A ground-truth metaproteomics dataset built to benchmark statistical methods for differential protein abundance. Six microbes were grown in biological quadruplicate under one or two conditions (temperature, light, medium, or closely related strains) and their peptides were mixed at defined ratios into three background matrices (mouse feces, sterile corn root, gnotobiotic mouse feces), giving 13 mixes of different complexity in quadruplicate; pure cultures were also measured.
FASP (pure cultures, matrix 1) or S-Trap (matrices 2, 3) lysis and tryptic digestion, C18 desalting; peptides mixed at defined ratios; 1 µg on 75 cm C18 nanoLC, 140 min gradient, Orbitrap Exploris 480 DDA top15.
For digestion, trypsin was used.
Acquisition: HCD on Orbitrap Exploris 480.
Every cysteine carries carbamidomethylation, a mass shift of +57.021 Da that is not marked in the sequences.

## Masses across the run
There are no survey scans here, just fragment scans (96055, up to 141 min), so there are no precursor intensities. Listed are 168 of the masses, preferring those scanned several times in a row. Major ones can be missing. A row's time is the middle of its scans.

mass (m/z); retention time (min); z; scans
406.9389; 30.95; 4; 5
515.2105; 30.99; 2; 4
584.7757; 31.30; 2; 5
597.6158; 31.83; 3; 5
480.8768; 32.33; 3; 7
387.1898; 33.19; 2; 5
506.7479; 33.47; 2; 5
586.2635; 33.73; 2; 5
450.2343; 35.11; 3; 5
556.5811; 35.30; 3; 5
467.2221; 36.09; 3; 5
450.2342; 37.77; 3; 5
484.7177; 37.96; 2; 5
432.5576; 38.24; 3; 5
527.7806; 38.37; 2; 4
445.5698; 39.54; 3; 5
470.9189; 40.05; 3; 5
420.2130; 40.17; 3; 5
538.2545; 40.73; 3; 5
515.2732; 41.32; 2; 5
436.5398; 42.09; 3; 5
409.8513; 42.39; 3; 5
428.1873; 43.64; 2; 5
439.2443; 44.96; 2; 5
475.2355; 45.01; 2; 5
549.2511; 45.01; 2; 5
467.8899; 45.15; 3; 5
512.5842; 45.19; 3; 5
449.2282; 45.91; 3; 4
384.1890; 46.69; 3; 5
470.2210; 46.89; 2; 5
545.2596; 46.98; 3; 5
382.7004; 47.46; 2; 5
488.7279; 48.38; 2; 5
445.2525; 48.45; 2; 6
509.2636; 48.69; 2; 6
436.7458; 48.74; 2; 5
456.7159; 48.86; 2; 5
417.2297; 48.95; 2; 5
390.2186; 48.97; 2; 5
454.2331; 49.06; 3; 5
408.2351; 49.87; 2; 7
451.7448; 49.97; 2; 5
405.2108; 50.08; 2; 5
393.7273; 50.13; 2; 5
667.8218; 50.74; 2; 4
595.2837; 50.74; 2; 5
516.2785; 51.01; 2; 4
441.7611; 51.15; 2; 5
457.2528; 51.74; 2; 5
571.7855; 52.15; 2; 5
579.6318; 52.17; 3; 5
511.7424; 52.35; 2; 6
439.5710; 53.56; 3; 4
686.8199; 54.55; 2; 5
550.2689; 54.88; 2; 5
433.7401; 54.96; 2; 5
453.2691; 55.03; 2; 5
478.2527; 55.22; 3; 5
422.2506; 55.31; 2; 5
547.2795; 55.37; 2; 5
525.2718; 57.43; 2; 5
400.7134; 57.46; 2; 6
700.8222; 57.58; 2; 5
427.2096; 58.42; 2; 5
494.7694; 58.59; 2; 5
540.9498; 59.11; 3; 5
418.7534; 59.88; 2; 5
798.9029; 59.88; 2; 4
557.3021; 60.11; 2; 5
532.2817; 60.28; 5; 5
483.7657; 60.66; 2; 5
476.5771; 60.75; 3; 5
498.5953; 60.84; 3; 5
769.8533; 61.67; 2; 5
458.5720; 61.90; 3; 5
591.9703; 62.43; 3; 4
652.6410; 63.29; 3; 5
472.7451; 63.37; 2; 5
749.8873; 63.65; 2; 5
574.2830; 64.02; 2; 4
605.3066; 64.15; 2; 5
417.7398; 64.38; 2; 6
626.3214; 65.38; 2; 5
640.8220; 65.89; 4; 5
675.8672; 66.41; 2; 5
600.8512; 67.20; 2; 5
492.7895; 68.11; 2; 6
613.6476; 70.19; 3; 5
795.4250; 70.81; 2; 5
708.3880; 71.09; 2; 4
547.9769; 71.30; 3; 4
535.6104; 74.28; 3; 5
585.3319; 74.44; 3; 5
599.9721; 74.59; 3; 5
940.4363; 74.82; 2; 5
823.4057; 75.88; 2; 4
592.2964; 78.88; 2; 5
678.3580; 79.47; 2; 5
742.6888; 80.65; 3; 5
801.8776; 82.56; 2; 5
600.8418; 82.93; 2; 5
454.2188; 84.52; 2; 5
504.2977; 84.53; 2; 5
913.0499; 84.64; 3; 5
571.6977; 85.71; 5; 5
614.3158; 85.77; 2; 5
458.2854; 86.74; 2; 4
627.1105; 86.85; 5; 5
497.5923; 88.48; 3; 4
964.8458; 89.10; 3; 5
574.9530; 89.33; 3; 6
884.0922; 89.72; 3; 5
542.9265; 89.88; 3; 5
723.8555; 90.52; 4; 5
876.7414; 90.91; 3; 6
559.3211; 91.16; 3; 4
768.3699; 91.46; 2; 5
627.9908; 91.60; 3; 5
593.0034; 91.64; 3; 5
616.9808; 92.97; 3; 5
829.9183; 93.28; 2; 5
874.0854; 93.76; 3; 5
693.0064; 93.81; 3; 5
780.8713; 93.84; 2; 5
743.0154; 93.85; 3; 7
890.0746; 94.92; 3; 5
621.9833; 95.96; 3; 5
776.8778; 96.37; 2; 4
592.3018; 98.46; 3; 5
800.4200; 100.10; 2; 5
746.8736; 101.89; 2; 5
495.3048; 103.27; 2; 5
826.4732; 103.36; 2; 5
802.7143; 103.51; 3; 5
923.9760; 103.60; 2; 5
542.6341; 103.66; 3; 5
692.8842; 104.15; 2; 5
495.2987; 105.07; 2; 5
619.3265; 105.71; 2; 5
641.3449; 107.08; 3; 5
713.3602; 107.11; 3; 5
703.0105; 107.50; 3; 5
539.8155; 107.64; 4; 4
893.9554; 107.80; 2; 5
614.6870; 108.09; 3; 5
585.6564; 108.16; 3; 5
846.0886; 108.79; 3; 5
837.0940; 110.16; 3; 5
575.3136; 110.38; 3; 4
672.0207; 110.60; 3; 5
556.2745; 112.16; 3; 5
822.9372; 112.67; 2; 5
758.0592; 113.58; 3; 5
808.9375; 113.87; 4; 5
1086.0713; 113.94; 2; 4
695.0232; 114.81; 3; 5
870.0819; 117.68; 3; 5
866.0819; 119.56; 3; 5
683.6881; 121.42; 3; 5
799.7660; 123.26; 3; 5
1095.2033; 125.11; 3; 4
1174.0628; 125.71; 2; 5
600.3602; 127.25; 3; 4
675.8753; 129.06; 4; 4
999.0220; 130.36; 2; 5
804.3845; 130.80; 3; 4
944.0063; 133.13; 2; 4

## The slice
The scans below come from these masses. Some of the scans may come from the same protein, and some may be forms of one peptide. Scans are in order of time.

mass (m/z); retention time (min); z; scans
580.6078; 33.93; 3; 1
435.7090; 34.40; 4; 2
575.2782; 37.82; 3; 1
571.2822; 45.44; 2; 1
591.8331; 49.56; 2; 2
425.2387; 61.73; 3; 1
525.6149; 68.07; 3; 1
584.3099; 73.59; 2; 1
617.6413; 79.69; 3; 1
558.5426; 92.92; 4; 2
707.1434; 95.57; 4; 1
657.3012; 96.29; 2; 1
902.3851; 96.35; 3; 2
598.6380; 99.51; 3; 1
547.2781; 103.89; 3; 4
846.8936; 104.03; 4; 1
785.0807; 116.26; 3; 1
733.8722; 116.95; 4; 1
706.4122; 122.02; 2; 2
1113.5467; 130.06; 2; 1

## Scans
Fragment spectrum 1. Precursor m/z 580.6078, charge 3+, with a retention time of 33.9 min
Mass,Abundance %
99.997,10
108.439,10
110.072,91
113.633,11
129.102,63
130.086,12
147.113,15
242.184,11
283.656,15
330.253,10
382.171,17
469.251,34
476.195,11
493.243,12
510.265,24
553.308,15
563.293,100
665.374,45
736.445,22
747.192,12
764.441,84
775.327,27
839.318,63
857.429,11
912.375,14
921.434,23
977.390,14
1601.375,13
Candidate: RPSQPVVHSDEDM(ox)AR (prob. 0.90)
Annotated peaks:
ion	m/z
H immonium	110.072
b5 2+	283.656
b4	469.251
b6	665.374
a7	736.445
b7	764.441
y7	839.318
y8-CH4SO	912.375

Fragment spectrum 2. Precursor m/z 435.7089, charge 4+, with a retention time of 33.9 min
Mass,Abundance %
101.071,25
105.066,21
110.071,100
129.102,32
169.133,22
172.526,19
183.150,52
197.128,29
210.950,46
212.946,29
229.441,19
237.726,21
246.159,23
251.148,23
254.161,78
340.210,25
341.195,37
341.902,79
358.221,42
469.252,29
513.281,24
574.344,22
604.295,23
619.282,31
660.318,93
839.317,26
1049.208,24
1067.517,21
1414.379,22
Candidate: RPSQPVVHSDEDM(ox)AR (prob. 0.90)
Annotated peaks:
ion	m/z
Q immonium	101.071
H immonium	110.071
y2	246.159
b2	254.161
b3	341.195
b4	469.252
y7	839.317

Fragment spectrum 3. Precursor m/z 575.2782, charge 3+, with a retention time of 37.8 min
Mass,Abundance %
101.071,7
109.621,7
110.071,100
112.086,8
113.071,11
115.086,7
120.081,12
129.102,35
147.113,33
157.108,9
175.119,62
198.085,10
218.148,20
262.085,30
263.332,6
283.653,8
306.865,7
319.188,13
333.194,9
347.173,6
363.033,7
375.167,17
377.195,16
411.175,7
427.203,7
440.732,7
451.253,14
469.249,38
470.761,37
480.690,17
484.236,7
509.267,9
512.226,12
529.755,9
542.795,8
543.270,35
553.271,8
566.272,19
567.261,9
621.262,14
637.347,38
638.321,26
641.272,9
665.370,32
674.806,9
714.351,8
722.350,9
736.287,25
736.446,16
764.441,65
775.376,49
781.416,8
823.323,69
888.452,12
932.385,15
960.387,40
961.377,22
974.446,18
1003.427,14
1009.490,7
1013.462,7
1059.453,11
Against scan 1, the neutral mass is about 15.99 Da lighter. The peaks in common include that scan's b4, b5 2+, b6 and b7. Shifted by that mass: scan 1's y7 to 823.323.
Candidate: RPSQPVVHSDEDMAR (prob. 0.99)
Annotated peaks:
ion	m/z
Q immonium	101.071
H immonium	110.071
R-NH3 immonium	112.086
y1-H2O	157.108
y1	175.119
b5 2+	283.653
b6 2+	333.194
y3	377.195
b8 2+	451.253
b4	469.249
y8 2+	480.690
b10-H2O 2+	543.270
y5	621.262
b6	665.370
y6	736.287
a7	736.446
b7	764.441
y7	823.323
y8	960.387
y9	1059.453
Apparently also in the isolation window: M(ox)NIHEYQAK, charge 2, m/z 575.27; its peaks: y1 147.113, y2 218.148, b2 262.085, b3 375.167, y4 509.267, b4 512.226, b5 641.272, y6 775.376, y7 888.452, b7 932.385, b8 1003.427

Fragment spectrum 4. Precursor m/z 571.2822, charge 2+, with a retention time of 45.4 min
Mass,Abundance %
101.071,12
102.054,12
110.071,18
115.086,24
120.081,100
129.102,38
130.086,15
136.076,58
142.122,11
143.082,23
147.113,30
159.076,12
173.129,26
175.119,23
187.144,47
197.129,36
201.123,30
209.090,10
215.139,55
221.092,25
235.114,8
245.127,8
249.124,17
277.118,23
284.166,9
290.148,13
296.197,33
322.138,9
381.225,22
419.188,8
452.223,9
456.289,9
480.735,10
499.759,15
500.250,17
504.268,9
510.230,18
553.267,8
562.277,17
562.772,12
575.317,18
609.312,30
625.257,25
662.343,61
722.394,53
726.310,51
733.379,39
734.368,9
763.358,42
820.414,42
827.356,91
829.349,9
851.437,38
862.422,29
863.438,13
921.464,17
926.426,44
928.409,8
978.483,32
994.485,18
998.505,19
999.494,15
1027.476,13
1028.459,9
Candidate: YGTSASAELSR (prob. 0.90) or LTVTTDSM(ox)TR as its M+1 isotope (prob. 0.05)
Annotated peaks (first sequence):
ion	m/z
E immonium	102.054
Y immonium	136.076
y1	175.119
b2	221.092
y2-NH3	245.127
b3	322.138
y9-H2O 2+	452.223
y10-H2O 2+	480.735
y4	504.268
precursor-H2O 2+	562.277
precursor-NH3 2+	562.772
y5	575.317
y6	662.343
y7	733.379
y8	820.414
y9	921.464
y10	978.483
Apparently also in the isolation window: AAFELNNPHK, charge 2, m/z 570.79; its peaks: b2 143.082, y1 147.113, b3 290.148, y3 381.225, y5 609.312, y6 722.394, y7 851.437, y8 998.505

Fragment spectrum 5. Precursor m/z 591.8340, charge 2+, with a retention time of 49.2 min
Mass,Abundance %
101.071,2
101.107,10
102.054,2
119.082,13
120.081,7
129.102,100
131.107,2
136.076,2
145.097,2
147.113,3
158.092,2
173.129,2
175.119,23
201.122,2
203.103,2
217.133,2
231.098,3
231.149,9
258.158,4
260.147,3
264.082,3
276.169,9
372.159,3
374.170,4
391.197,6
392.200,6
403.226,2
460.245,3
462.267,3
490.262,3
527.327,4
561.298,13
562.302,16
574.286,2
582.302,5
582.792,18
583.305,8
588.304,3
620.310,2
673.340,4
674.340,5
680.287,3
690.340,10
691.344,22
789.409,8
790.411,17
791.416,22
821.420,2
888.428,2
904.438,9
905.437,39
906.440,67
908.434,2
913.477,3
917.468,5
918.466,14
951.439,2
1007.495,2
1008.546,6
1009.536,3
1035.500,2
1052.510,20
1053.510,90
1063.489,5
Candidate: RLPVQEGLDR (prob. 0.40)
Annotated peaks:
ion	m/z
Q immonium	101.071
E immonium	102.054
y1-NH3	158.092
y1	175.119
y3	403.226
y4	460.245
y8	913.477
b9	1008.546
y9-NH3	1009.536
Apparently also in the isolation window: KFDVEGTVER, charge 2, m/z 590.30; its peaks: b2 276.169, b3 391.197, b4 490.262, y5 561.298, y6 690.340, y7 789.409, y8 904.438

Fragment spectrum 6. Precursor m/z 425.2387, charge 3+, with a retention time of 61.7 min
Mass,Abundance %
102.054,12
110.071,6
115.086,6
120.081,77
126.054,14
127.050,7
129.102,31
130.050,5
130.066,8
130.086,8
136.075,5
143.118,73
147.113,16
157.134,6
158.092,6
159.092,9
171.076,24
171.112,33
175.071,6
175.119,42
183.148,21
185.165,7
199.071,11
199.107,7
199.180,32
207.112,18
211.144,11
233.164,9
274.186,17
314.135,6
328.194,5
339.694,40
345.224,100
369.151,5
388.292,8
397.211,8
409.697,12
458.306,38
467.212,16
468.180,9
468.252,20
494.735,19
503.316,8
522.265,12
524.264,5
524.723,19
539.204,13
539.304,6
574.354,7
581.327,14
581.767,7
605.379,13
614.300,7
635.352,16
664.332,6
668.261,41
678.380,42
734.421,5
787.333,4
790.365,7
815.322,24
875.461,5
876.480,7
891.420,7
Candidate: KNPQAVIEAFR as its M+1 isotope (prob. 0.60)
Annotated peaks:
ion	m/z
E immonium	102.054
F immonium	120.081
y1-NH3	158.092
y1	175.119
b4	468.252
y4	522.265
b5	539.304
y5	635.352
y6	734.421

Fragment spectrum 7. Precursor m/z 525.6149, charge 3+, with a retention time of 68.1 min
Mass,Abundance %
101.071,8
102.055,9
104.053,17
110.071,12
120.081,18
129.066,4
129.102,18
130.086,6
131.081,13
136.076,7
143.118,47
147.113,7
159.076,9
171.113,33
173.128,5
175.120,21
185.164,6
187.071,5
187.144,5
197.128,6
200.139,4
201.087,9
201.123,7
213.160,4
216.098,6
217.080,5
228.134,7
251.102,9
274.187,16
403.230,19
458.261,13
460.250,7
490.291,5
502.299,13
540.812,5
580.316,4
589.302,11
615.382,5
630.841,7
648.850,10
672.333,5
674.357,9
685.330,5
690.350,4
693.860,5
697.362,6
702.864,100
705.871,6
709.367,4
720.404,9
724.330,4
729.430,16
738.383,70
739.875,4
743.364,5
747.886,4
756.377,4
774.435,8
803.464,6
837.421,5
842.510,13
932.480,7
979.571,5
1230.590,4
Candidate: VAGSTARPDFIIGDR (prob. 0.99)
Annotated peaks:
ion	m/z
int AG-CO	101.071
F immonium	120.081
int AG	129.066
a2	143.118
b2	171.113
y1	175.120
a3	200.139
int AGS	216.098
b3	228.134
y4	460.250
y10 2+	580.316
y11 2+	630.841
y12 2+	674.357
y13-H2O 2+	693.860
y13 2+	702.864
y6	720.404
y14 2+	738.383
b9-H2O	837.421
y8	932.480
Apparently also in the isolation window: KLSEMTNSETHLNIVEVR, charge 4, m/z 525.77; its peaks: y2 274.187, y3 403.230, b4 458.261, y4 502.299, b5 589.302, y5 615.382, b6 690.350, y6 729.430, y7 842.510, y8 979.571

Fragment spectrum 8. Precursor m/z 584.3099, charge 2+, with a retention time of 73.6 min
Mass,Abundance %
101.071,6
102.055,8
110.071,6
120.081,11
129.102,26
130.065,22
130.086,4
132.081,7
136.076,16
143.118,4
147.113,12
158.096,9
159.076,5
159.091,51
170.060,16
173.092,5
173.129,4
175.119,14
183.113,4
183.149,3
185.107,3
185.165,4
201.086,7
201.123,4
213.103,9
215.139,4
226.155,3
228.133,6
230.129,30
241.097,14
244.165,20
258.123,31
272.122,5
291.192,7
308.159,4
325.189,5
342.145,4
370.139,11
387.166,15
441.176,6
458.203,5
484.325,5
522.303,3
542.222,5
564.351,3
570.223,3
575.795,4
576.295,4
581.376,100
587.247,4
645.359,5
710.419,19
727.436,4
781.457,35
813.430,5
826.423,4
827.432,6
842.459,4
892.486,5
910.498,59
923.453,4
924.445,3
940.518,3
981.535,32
Candidate: WAEAEPPIVR (prob. 0.99)
Annotated peaks:
ion	m/z
E immonium	102.055
W immonium	159.091
int AE-CO	173.092
y1	175.119
int AE	201.086
a2	230.129
b2	258.123
int AEA	272.122
y5 2+	291.192
b3	387.166
b4	458.203
y4	484.325
y5-NH3	564.351
precursor-NH3 2+	575.795
precursor-NH3 2+ iso1	576.295
y5	581.376
b5	587.247
y6	710.419
y7	781.457
y8-H2O	892.486
y8	910.498
y9	981.535

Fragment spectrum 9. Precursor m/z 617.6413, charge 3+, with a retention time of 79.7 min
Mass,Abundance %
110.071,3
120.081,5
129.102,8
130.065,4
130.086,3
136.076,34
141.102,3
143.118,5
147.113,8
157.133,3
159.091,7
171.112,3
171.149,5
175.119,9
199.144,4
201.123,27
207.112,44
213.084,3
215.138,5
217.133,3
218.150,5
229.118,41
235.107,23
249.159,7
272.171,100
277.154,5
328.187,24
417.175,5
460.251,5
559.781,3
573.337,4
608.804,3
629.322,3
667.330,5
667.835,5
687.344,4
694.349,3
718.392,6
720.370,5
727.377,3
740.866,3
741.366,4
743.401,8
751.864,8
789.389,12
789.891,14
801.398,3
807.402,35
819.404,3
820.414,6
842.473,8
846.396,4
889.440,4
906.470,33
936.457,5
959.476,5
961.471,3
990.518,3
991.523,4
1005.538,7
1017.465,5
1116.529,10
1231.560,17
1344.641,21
Candidate: AYLDVNREPYELDPR as its M+1 isotope (prob. 0.99)
Annotated peaks:
ion	m/z
Y immonium	136.076
y1	175.119
a2	207.112
b2	235.107
y2	272.171
int LDV	328.187
y5	629.322
y11 2+	694.349
y12 2+	751.864
y7	889.440
b8	961.471

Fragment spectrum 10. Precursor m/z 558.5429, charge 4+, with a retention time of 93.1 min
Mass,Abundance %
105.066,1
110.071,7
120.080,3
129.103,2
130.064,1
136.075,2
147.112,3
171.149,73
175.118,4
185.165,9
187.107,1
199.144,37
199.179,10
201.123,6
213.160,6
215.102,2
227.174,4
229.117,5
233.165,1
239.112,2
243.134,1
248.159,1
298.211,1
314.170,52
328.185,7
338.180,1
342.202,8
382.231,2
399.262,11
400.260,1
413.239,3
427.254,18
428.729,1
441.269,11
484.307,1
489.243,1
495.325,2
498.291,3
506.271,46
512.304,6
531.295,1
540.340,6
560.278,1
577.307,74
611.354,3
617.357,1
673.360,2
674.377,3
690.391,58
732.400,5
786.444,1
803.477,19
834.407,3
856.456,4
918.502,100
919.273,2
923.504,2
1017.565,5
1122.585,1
Candidate: LLVTHPEFATEHPDLPWTK (prob. 0.80)
Annotated peaks:
ion	m/z
H immonium	110.071
F immonium	120.080
y1-H2O	129.103
y1	147.112
a2	199.179
b2	227.174
y2	248.159
y7 2+	428.729
y4	531.295
y14 2+	834.407
y7	856.456

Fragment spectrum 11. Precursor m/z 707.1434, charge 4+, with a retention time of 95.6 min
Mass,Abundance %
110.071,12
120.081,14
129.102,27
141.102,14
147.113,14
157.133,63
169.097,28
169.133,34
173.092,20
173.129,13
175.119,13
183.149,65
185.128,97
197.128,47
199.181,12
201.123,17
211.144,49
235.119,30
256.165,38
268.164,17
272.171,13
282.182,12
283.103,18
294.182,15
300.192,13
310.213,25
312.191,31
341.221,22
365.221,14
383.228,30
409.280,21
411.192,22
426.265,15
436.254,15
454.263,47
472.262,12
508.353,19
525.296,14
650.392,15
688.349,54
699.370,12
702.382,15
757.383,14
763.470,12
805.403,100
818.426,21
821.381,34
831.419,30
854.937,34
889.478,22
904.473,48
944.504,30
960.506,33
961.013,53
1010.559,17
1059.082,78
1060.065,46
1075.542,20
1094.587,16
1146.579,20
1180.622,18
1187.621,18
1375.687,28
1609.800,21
Candidate: AIAPLTAAPVIVVPHPVTEKPTTESMR (prob. 0.99)
Annotated peaks:
ion	m/z
H immonium	110.071
int AP-CO	141.102
a2	157.133
int AP	169.097
int PV-CO	169.133
int TA	173.092
int VT-CO	173.129
y1	175.119
int PL-CO	183.149
b2	185.128
int PV	197.128
int VT	201.123
int PL	211.144
int PH	235.119
b3	256.165
int APV	268.164
int IAP	282.182
int PLT-H2O	294.182
int PVI	310.213
int PLT	312.191
int APLT	383.228
int PVIV	409.280
y7 2+	411.192
int PLTAA	454.263
y12 2+	688.349
y14 2+	805.403
y7	821.381
y15 2+	854.937
y16 2+	904.473
y17 2+	961.013
y19 2+	1059.082
y20 2+	1094.587
y12	1375.687
y14	1609.800

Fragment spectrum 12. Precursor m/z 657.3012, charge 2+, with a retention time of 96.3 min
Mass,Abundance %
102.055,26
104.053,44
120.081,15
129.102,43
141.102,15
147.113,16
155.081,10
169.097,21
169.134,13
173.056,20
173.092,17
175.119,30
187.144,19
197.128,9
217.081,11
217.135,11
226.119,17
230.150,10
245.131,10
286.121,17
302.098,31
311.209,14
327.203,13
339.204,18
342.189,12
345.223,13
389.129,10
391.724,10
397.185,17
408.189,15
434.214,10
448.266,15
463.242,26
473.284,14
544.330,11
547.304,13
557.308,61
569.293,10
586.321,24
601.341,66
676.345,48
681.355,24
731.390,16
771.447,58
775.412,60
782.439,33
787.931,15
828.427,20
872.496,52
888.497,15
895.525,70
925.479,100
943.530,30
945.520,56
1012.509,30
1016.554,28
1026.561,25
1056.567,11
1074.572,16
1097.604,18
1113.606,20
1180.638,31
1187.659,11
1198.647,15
Candidate: DGESPFTELYR (prob. 0.99)
Annotated peaks:
ion	m/z
E immonium	102.055
F immonium	120.081
b2	173.056
y1	175.119
b3	302.098
b4	389.129
y7 2+	463.242
y5	681.355
y6	828.427
y7	925.479
y8	1012.509
Apparently also in the isolation window: TKLENPVLMATIGGAQGLR, charge 3, m/z 657.03; its peaks: b2 230.150, y3 345.223, y4 473.284, b5 586.321, y6 601.341, y8 771.447, b7 782.439, y9 872.496, b8 895.525, y10 943.530, b9 1026.561, y11 1074.572, b10 1097.604, y12 1187.659, b11 1198.647

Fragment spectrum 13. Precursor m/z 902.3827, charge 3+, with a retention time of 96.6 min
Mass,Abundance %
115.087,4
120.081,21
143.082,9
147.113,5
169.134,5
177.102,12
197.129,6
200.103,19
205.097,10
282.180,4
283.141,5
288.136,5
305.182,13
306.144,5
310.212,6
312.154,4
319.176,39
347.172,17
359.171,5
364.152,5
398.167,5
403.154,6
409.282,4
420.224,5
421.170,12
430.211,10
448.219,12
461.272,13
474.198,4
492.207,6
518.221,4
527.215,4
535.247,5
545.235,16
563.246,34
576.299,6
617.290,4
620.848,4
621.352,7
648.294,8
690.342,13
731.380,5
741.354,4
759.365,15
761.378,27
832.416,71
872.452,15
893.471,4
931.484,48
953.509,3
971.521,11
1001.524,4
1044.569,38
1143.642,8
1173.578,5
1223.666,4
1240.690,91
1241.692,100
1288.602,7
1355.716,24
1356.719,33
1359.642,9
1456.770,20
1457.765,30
Candidate: no peptide assigned
Seems to contain ions of: AAGFTDPVLVAANDGVGTK, charge 2, m/z 901.97; its peaks: b2 143.082, y1 147.113, b3 200.103, y3 305.182, b4 347.172, b5 448.219, y5 461.272, b6 563.246, y6 576.299, y7 690.342, b8 759.365, y8 761.378, y9 832.416, b9 872.452, y10 931.484, b10 971.521, y11 1044.569, y12 1143.642, y13 1240.690, y14 1355.716, y15 1456.770

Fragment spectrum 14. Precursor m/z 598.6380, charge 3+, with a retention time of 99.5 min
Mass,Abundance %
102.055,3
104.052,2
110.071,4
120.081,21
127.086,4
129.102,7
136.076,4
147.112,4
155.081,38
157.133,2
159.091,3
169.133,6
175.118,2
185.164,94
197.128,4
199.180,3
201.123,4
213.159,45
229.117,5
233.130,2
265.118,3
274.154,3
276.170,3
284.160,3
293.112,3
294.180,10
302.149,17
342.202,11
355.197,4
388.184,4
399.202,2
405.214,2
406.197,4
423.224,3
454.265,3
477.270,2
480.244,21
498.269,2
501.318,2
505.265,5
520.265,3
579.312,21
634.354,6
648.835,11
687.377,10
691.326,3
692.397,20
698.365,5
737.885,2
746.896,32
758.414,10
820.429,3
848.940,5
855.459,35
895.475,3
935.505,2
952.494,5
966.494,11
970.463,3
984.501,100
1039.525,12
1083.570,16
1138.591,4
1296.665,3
Candidate: unknown
Seems to contain ions of: LVEYLVGEFK, charge 2, m/z 598.83; its peaks: y1 147.112, b2 213.159, y2 294.180, b3 342.202, y3 423.224, y4 480.244, b4 505.265, y5 579.312, y6 692.397, y7 855.459, y8 984.501, y9 1083.570

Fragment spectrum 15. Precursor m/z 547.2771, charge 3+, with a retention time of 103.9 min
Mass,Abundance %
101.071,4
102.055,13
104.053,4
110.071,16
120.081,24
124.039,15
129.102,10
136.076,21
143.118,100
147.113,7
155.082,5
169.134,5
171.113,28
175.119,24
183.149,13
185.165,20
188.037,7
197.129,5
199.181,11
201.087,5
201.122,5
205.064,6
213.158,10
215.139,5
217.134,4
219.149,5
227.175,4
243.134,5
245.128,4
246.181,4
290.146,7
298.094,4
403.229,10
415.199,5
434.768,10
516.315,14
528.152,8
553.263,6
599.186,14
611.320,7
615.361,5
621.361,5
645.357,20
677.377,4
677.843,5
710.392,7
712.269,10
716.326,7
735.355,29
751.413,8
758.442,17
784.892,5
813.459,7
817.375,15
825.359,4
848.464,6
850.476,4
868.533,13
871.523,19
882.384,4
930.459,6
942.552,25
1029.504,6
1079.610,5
Candidate: AVDDCHALLEILDR (prob. 0.99)
Annotated peaks:
ion	m/z
E immonium	102.055
H immonium	110.071
a2	143.118
b2	171.113
y1	175.119
int LL-CO	199.181
int LE-CO	215.139
int LL	227.175
int LE	243.134
y2	290.146
int CH	298.094
y3	403.229
y4	516.315
int DDCH	528.152
y10-H2O 2+	611.320
y5	645.357
y11 2+	677.843
y12 2+	735.355
y6	758.442
y13 2+	784.892
y7	871.523
b8	882.384
y8	942.552
y9	1079.610

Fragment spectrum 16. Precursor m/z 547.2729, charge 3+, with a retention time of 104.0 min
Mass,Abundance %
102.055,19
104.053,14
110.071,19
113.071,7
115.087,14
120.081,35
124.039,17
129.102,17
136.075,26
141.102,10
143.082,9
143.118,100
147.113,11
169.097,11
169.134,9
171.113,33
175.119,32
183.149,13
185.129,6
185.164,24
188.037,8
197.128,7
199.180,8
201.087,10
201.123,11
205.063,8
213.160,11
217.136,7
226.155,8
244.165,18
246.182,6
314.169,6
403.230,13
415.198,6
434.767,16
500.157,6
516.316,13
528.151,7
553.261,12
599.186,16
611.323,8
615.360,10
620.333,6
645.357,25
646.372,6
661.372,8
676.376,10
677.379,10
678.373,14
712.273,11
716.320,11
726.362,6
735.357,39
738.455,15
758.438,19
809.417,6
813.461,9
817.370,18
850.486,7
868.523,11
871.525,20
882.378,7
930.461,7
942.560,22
The same precursor as scan 15 and at about the same time. Shared peaks include that scan's y1, y3, y4, y5, y6, y7, y8 and y12 2+.
Candidate: AVDDCHALLEILDR (prob. 0.99)
Annotated peaks:
ion	m/z
E immonium	102.055
H immonium	110.071
a2	143.118
b2	171.113
y1	175.119
y3	403.230
y4	516.316
int DDCH	528.151
y10-H2O 2+	611.323
y10 2+	620.333
y5	645.357
y12 2+	735.357
y6	758.438
y7	871.525
b8	882.378
y8	942.560

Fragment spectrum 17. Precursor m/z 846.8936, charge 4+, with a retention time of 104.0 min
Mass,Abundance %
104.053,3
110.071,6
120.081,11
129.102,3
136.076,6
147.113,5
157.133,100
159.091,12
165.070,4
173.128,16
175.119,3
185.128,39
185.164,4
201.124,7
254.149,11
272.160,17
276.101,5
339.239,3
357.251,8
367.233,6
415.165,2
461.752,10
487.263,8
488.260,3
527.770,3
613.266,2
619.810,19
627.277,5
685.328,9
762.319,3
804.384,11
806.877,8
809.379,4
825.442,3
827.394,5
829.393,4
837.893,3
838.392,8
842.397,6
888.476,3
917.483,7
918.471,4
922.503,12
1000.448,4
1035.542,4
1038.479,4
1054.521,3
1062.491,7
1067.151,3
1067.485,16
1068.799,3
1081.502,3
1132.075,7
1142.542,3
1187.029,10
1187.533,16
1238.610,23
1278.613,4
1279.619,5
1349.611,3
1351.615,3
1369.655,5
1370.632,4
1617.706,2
Candidate: AISLSDVSTHPDENSFAGWMPSHLSTEPAGSR as its M+1 isotope (prob. 0.70) or AISLSDVSTHPDEN(deam)SFAGWMPSHLSTEPAGSR (prob. 0.15)
Annotated peaks (first sequence):
ion	m/z
M immonium	104.053
H immonium	110.071
F immonium	120.081
a2	157.133
W immonium	159.091
int IS-CO	173.128
y1	175.119
b2	185.128
int IS	201.124
b3-H2O	254.149
b3	272.160
b4-H2O	367.233
y5	487.263
y10 2+	527.770
y12 2+	619.810
y13 2+	685.328
y8	804.384
y15 2+	806.877
y16 2+	842.397
y28 3+	1000.448
y10	1054.521
y30 3+	1067.151
y30 3+ iso1	1067.485
y22 2+	1187.029
y22 2+ iso1	1187.533
y12	1238.610
y25 2+	1349.611
y13	1369.655

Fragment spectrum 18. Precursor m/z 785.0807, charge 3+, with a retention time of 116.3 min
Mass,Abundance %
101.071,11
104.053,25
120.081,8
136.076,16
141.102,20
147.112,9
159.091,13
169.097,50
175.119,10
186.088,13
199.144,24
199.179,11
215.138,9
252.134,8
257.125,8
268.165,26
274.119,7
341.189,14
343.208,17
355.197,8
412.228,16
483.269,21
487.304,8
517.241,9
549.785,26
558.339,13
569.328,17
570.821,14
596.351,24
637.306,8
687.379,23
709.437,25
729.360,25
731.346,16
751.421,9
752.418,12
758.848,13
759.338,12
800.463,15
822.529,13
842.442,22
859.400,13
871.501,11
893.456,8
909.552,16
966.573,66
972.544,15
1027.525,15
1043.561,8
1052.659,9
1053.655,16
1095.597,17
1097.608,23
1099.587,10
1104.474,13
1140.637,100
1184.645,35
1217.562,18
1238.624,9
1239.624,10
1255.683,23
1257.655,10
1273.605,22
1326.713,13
Candidate: none found

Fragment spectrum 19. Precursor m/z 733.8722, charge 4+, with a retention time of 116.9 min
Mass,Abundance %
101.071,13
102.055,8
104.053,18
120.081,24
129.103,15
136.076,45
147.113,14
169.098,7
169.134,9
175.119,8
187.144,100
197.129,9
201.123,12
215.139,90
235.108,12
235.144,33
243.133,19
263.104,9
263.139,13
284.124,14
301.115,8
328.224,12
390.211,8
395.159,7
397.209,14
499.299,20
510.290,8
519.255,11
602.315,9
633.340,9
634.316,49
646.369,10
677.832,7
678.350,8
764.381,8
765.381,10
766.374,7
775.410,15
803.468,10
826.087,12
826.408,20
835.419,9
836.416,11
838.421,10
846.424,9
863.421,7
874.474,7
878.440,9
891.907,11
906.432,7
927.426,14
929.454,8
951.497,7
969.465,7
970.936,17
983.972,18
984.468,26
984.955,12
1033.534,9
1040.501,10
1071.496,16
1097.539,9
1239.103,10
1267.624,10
Candidate: TLIEPADLIIAHNAGFDRPFCEAFSK (prob. 0.90)
Annotated peaks:
ion	m/z
E immonium	102.055
F immonium	120.081
y1-H2O	129.103
y1	147.113
a2	187.144
b2-H2O	197.129
b2	215.139
int PAD	284.124
b3	328.224
int PADL	397.209
int PADLI	510.290
y22 3+	826.087
y15 2+	891.907
y16 2+	927.426
b25 3+	929.454
y17 2+	983.972
y17 2+ iso1	984.468
y18 2+	1040.501
b23-H2O 2+	1267.624

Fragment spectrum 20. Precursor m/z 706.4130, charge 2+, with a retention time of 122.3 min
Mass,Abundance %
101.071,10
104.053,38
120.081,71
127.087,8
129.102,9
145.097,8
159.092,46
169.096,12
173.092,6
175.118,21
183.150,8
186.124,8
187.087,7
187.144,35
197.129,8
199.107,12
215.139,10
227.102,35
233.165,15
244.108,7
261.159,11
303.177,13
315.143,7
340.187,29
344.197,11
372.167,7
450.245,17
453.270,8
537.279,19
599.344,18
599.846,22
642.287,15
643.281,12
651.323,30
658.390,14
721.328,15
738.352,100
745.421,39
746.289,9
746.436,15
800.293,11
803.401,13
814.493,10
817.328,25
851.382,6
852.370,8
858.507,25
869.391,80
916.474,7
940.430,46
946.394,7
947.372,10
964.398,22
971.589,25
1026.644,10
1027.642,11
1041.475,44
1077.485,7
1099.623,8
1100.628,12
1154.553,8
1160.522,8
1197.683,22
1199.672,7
Candidate: TLPELLSAIDAIR (prob. 0.99)
Annotated peaks:
ion	m/z
y1	175.118
a2	187.144
b2-H2O	197.129
b2	215.139
y11 2+	599.344
y11 2+ iso1	599.846
y6	658.390
y7	745.421
y8	858.507
y9	971.589
y10	1100.628
y11	1197.683
Apparently also in the isolation window: AGWGENMAFLTAMSNSFGAR, charge 3, m/z 706.66; its peaks: y3 303.177, b3 315.143, b4 372.167, y4 450.245, y5 537.279, y6 651.323, y7 738.352, b7 746.289, b8 817.328, y8 869.391, y9 940.430, b9 964.398, y10 1041.475, b10 1077.485

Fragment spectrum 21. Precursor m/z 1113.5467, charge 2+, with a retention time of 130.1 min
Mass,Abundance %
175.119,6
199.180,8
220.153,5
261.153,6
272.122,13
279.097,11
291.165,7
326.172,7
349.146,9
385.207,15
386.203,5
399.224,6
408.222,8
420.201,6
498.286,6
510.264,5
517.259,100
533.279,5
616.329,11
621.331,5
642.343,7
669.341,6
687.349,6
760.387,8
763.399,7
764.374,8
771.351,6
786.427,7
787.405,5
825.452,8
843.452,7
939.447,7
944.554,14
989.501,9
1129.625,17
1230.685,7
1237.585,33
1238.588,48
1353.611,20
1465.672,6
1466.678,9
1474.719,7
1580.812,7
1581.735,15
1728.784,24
Candidate: ILDGVFDLDPSDIWEATYR as its M+1 isotope (prob. 0.85)
Annotated peaks:
ion	m/z
y1	175.119
a2	199.180
b4	399.224
b5	498.286
y4	510.264
b7	760.387
y10	1237.585
y10 iso1	1238.588
y12	1465.672
y12 iso1	1466.678

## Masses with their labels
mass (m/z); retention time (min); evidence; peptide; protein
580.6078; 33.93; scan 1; RPSQPVVHSDEDM(ox)AR; Exonuclease/polymerase (Q1M5K3)
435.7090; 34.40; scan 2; RPSQPVVHSDEDM(ox)AR; Exonuclease/polymerase (Q1M5K3)
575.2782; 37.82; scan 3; RPSQPVVHSDEDMAR; Exonuclease/polymerase (Q1M5K3)
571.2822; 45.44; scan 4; YGTSASAELSR; N-formylglutamate deformylase (Q1MBV2)
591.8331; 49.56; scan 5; RLPVQEGLDR (only a guess); N-formylglutamate deformylase (Q1MBV2), if the peptide is right
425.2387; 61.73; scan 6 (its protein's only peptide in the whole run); KNPQAVIEAFR as its M+1 isotope (uncertain); Glycosyl transferase (Q1MAG3), if the peptide is right (rests on one peptide)
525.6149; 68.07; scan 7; VAGSTARPDFIIGDR; N-formylglutamate deformylase (Q1MBV2)
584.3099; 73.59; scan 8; WAEAEPPIVR; Exonuclease/polymerase (Q1M5K3)
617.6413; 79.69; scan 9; AYLDVNREPYELDPR as its M+1 isotope; N-formylglutamate deformylase (Q1MBV2)
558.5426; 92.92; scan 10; LLVTHPEFATEHPDLPWTK (uncertain); DUF86 domain-containing protein (Q1MDA3), if the peptide is right
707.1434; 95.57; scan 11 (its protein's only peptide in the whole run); AIAPLTAAPVIVVPHPVTEKPTTESMR; Glycosyl transferase (Q1MAG3) (rests on one peptide)
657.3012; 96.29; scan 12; DGESPFTELYR; Exonuclease/polymerase (Q1M5K3)
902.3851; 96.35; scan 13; not assigned; -
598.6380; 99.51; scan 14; not assigned; -
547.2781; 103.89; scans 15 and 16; AVDDCHALLEILDR; Exonuclease/polymerase (Q1M5K3)
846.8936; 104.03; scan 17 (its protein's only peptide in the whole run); AISLSDVSTHPDENSFAGWMPSHLSTEPAGSR as its M+1 isotope (uncertain); Glycosyl transferase (Q1MAG3) (rests on one peptide)
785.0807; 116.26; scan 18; not assigned; -
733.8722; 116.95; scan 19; TLIEPADLIIAHNAGFDRPFCEAFSK; Exonuclease/polymerase (Q1M5K3)
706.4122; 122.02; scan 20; TLPELLSAIDAIR; DUF86 domain-containing protein (Q1MDA3)
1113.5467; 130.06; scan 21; ILDGVFDLDPSDIWEATYR as its M+1 isotope; DUF86 domain-containing protein (Q1MDA3)

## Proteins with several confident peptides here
- Scans 1, 2, 3, 8, 12, 15, 16 and 19: 5 peptides of Exonuclease/polymerase (pRL110533, Q1M5K3, Rhizobium johnstonii). These scans cover residues 29-43, 151-176, 218-231, 235-245 and 308-317 of its 326 residues.
- Scans 4, 7 and 9: 3 peptides of N-formylglutamate deformylase (RL4092, Q1MBV2, Rhizobium johnstonii). These scans cover residues 78-92 and 179-204 of its 293 residues. Scan 5 may belong here too.
- Scans 11 and 17: 2 peptides of Glycosyl transferase (RL4592, Q1MAG3, Rhizobium johnstonii). These scans cover residues 59-90 and 151-177 of its 392 residues. Scan 6 may belong here too.
- Scans 20 and 21: 2 peptides of DUF86 domain-containing protein (RL3585, Q1MDA3, Rhizobium johnstonii). These scans cover residues 82-113 of its 120 residues. Scan 10 may belong here too.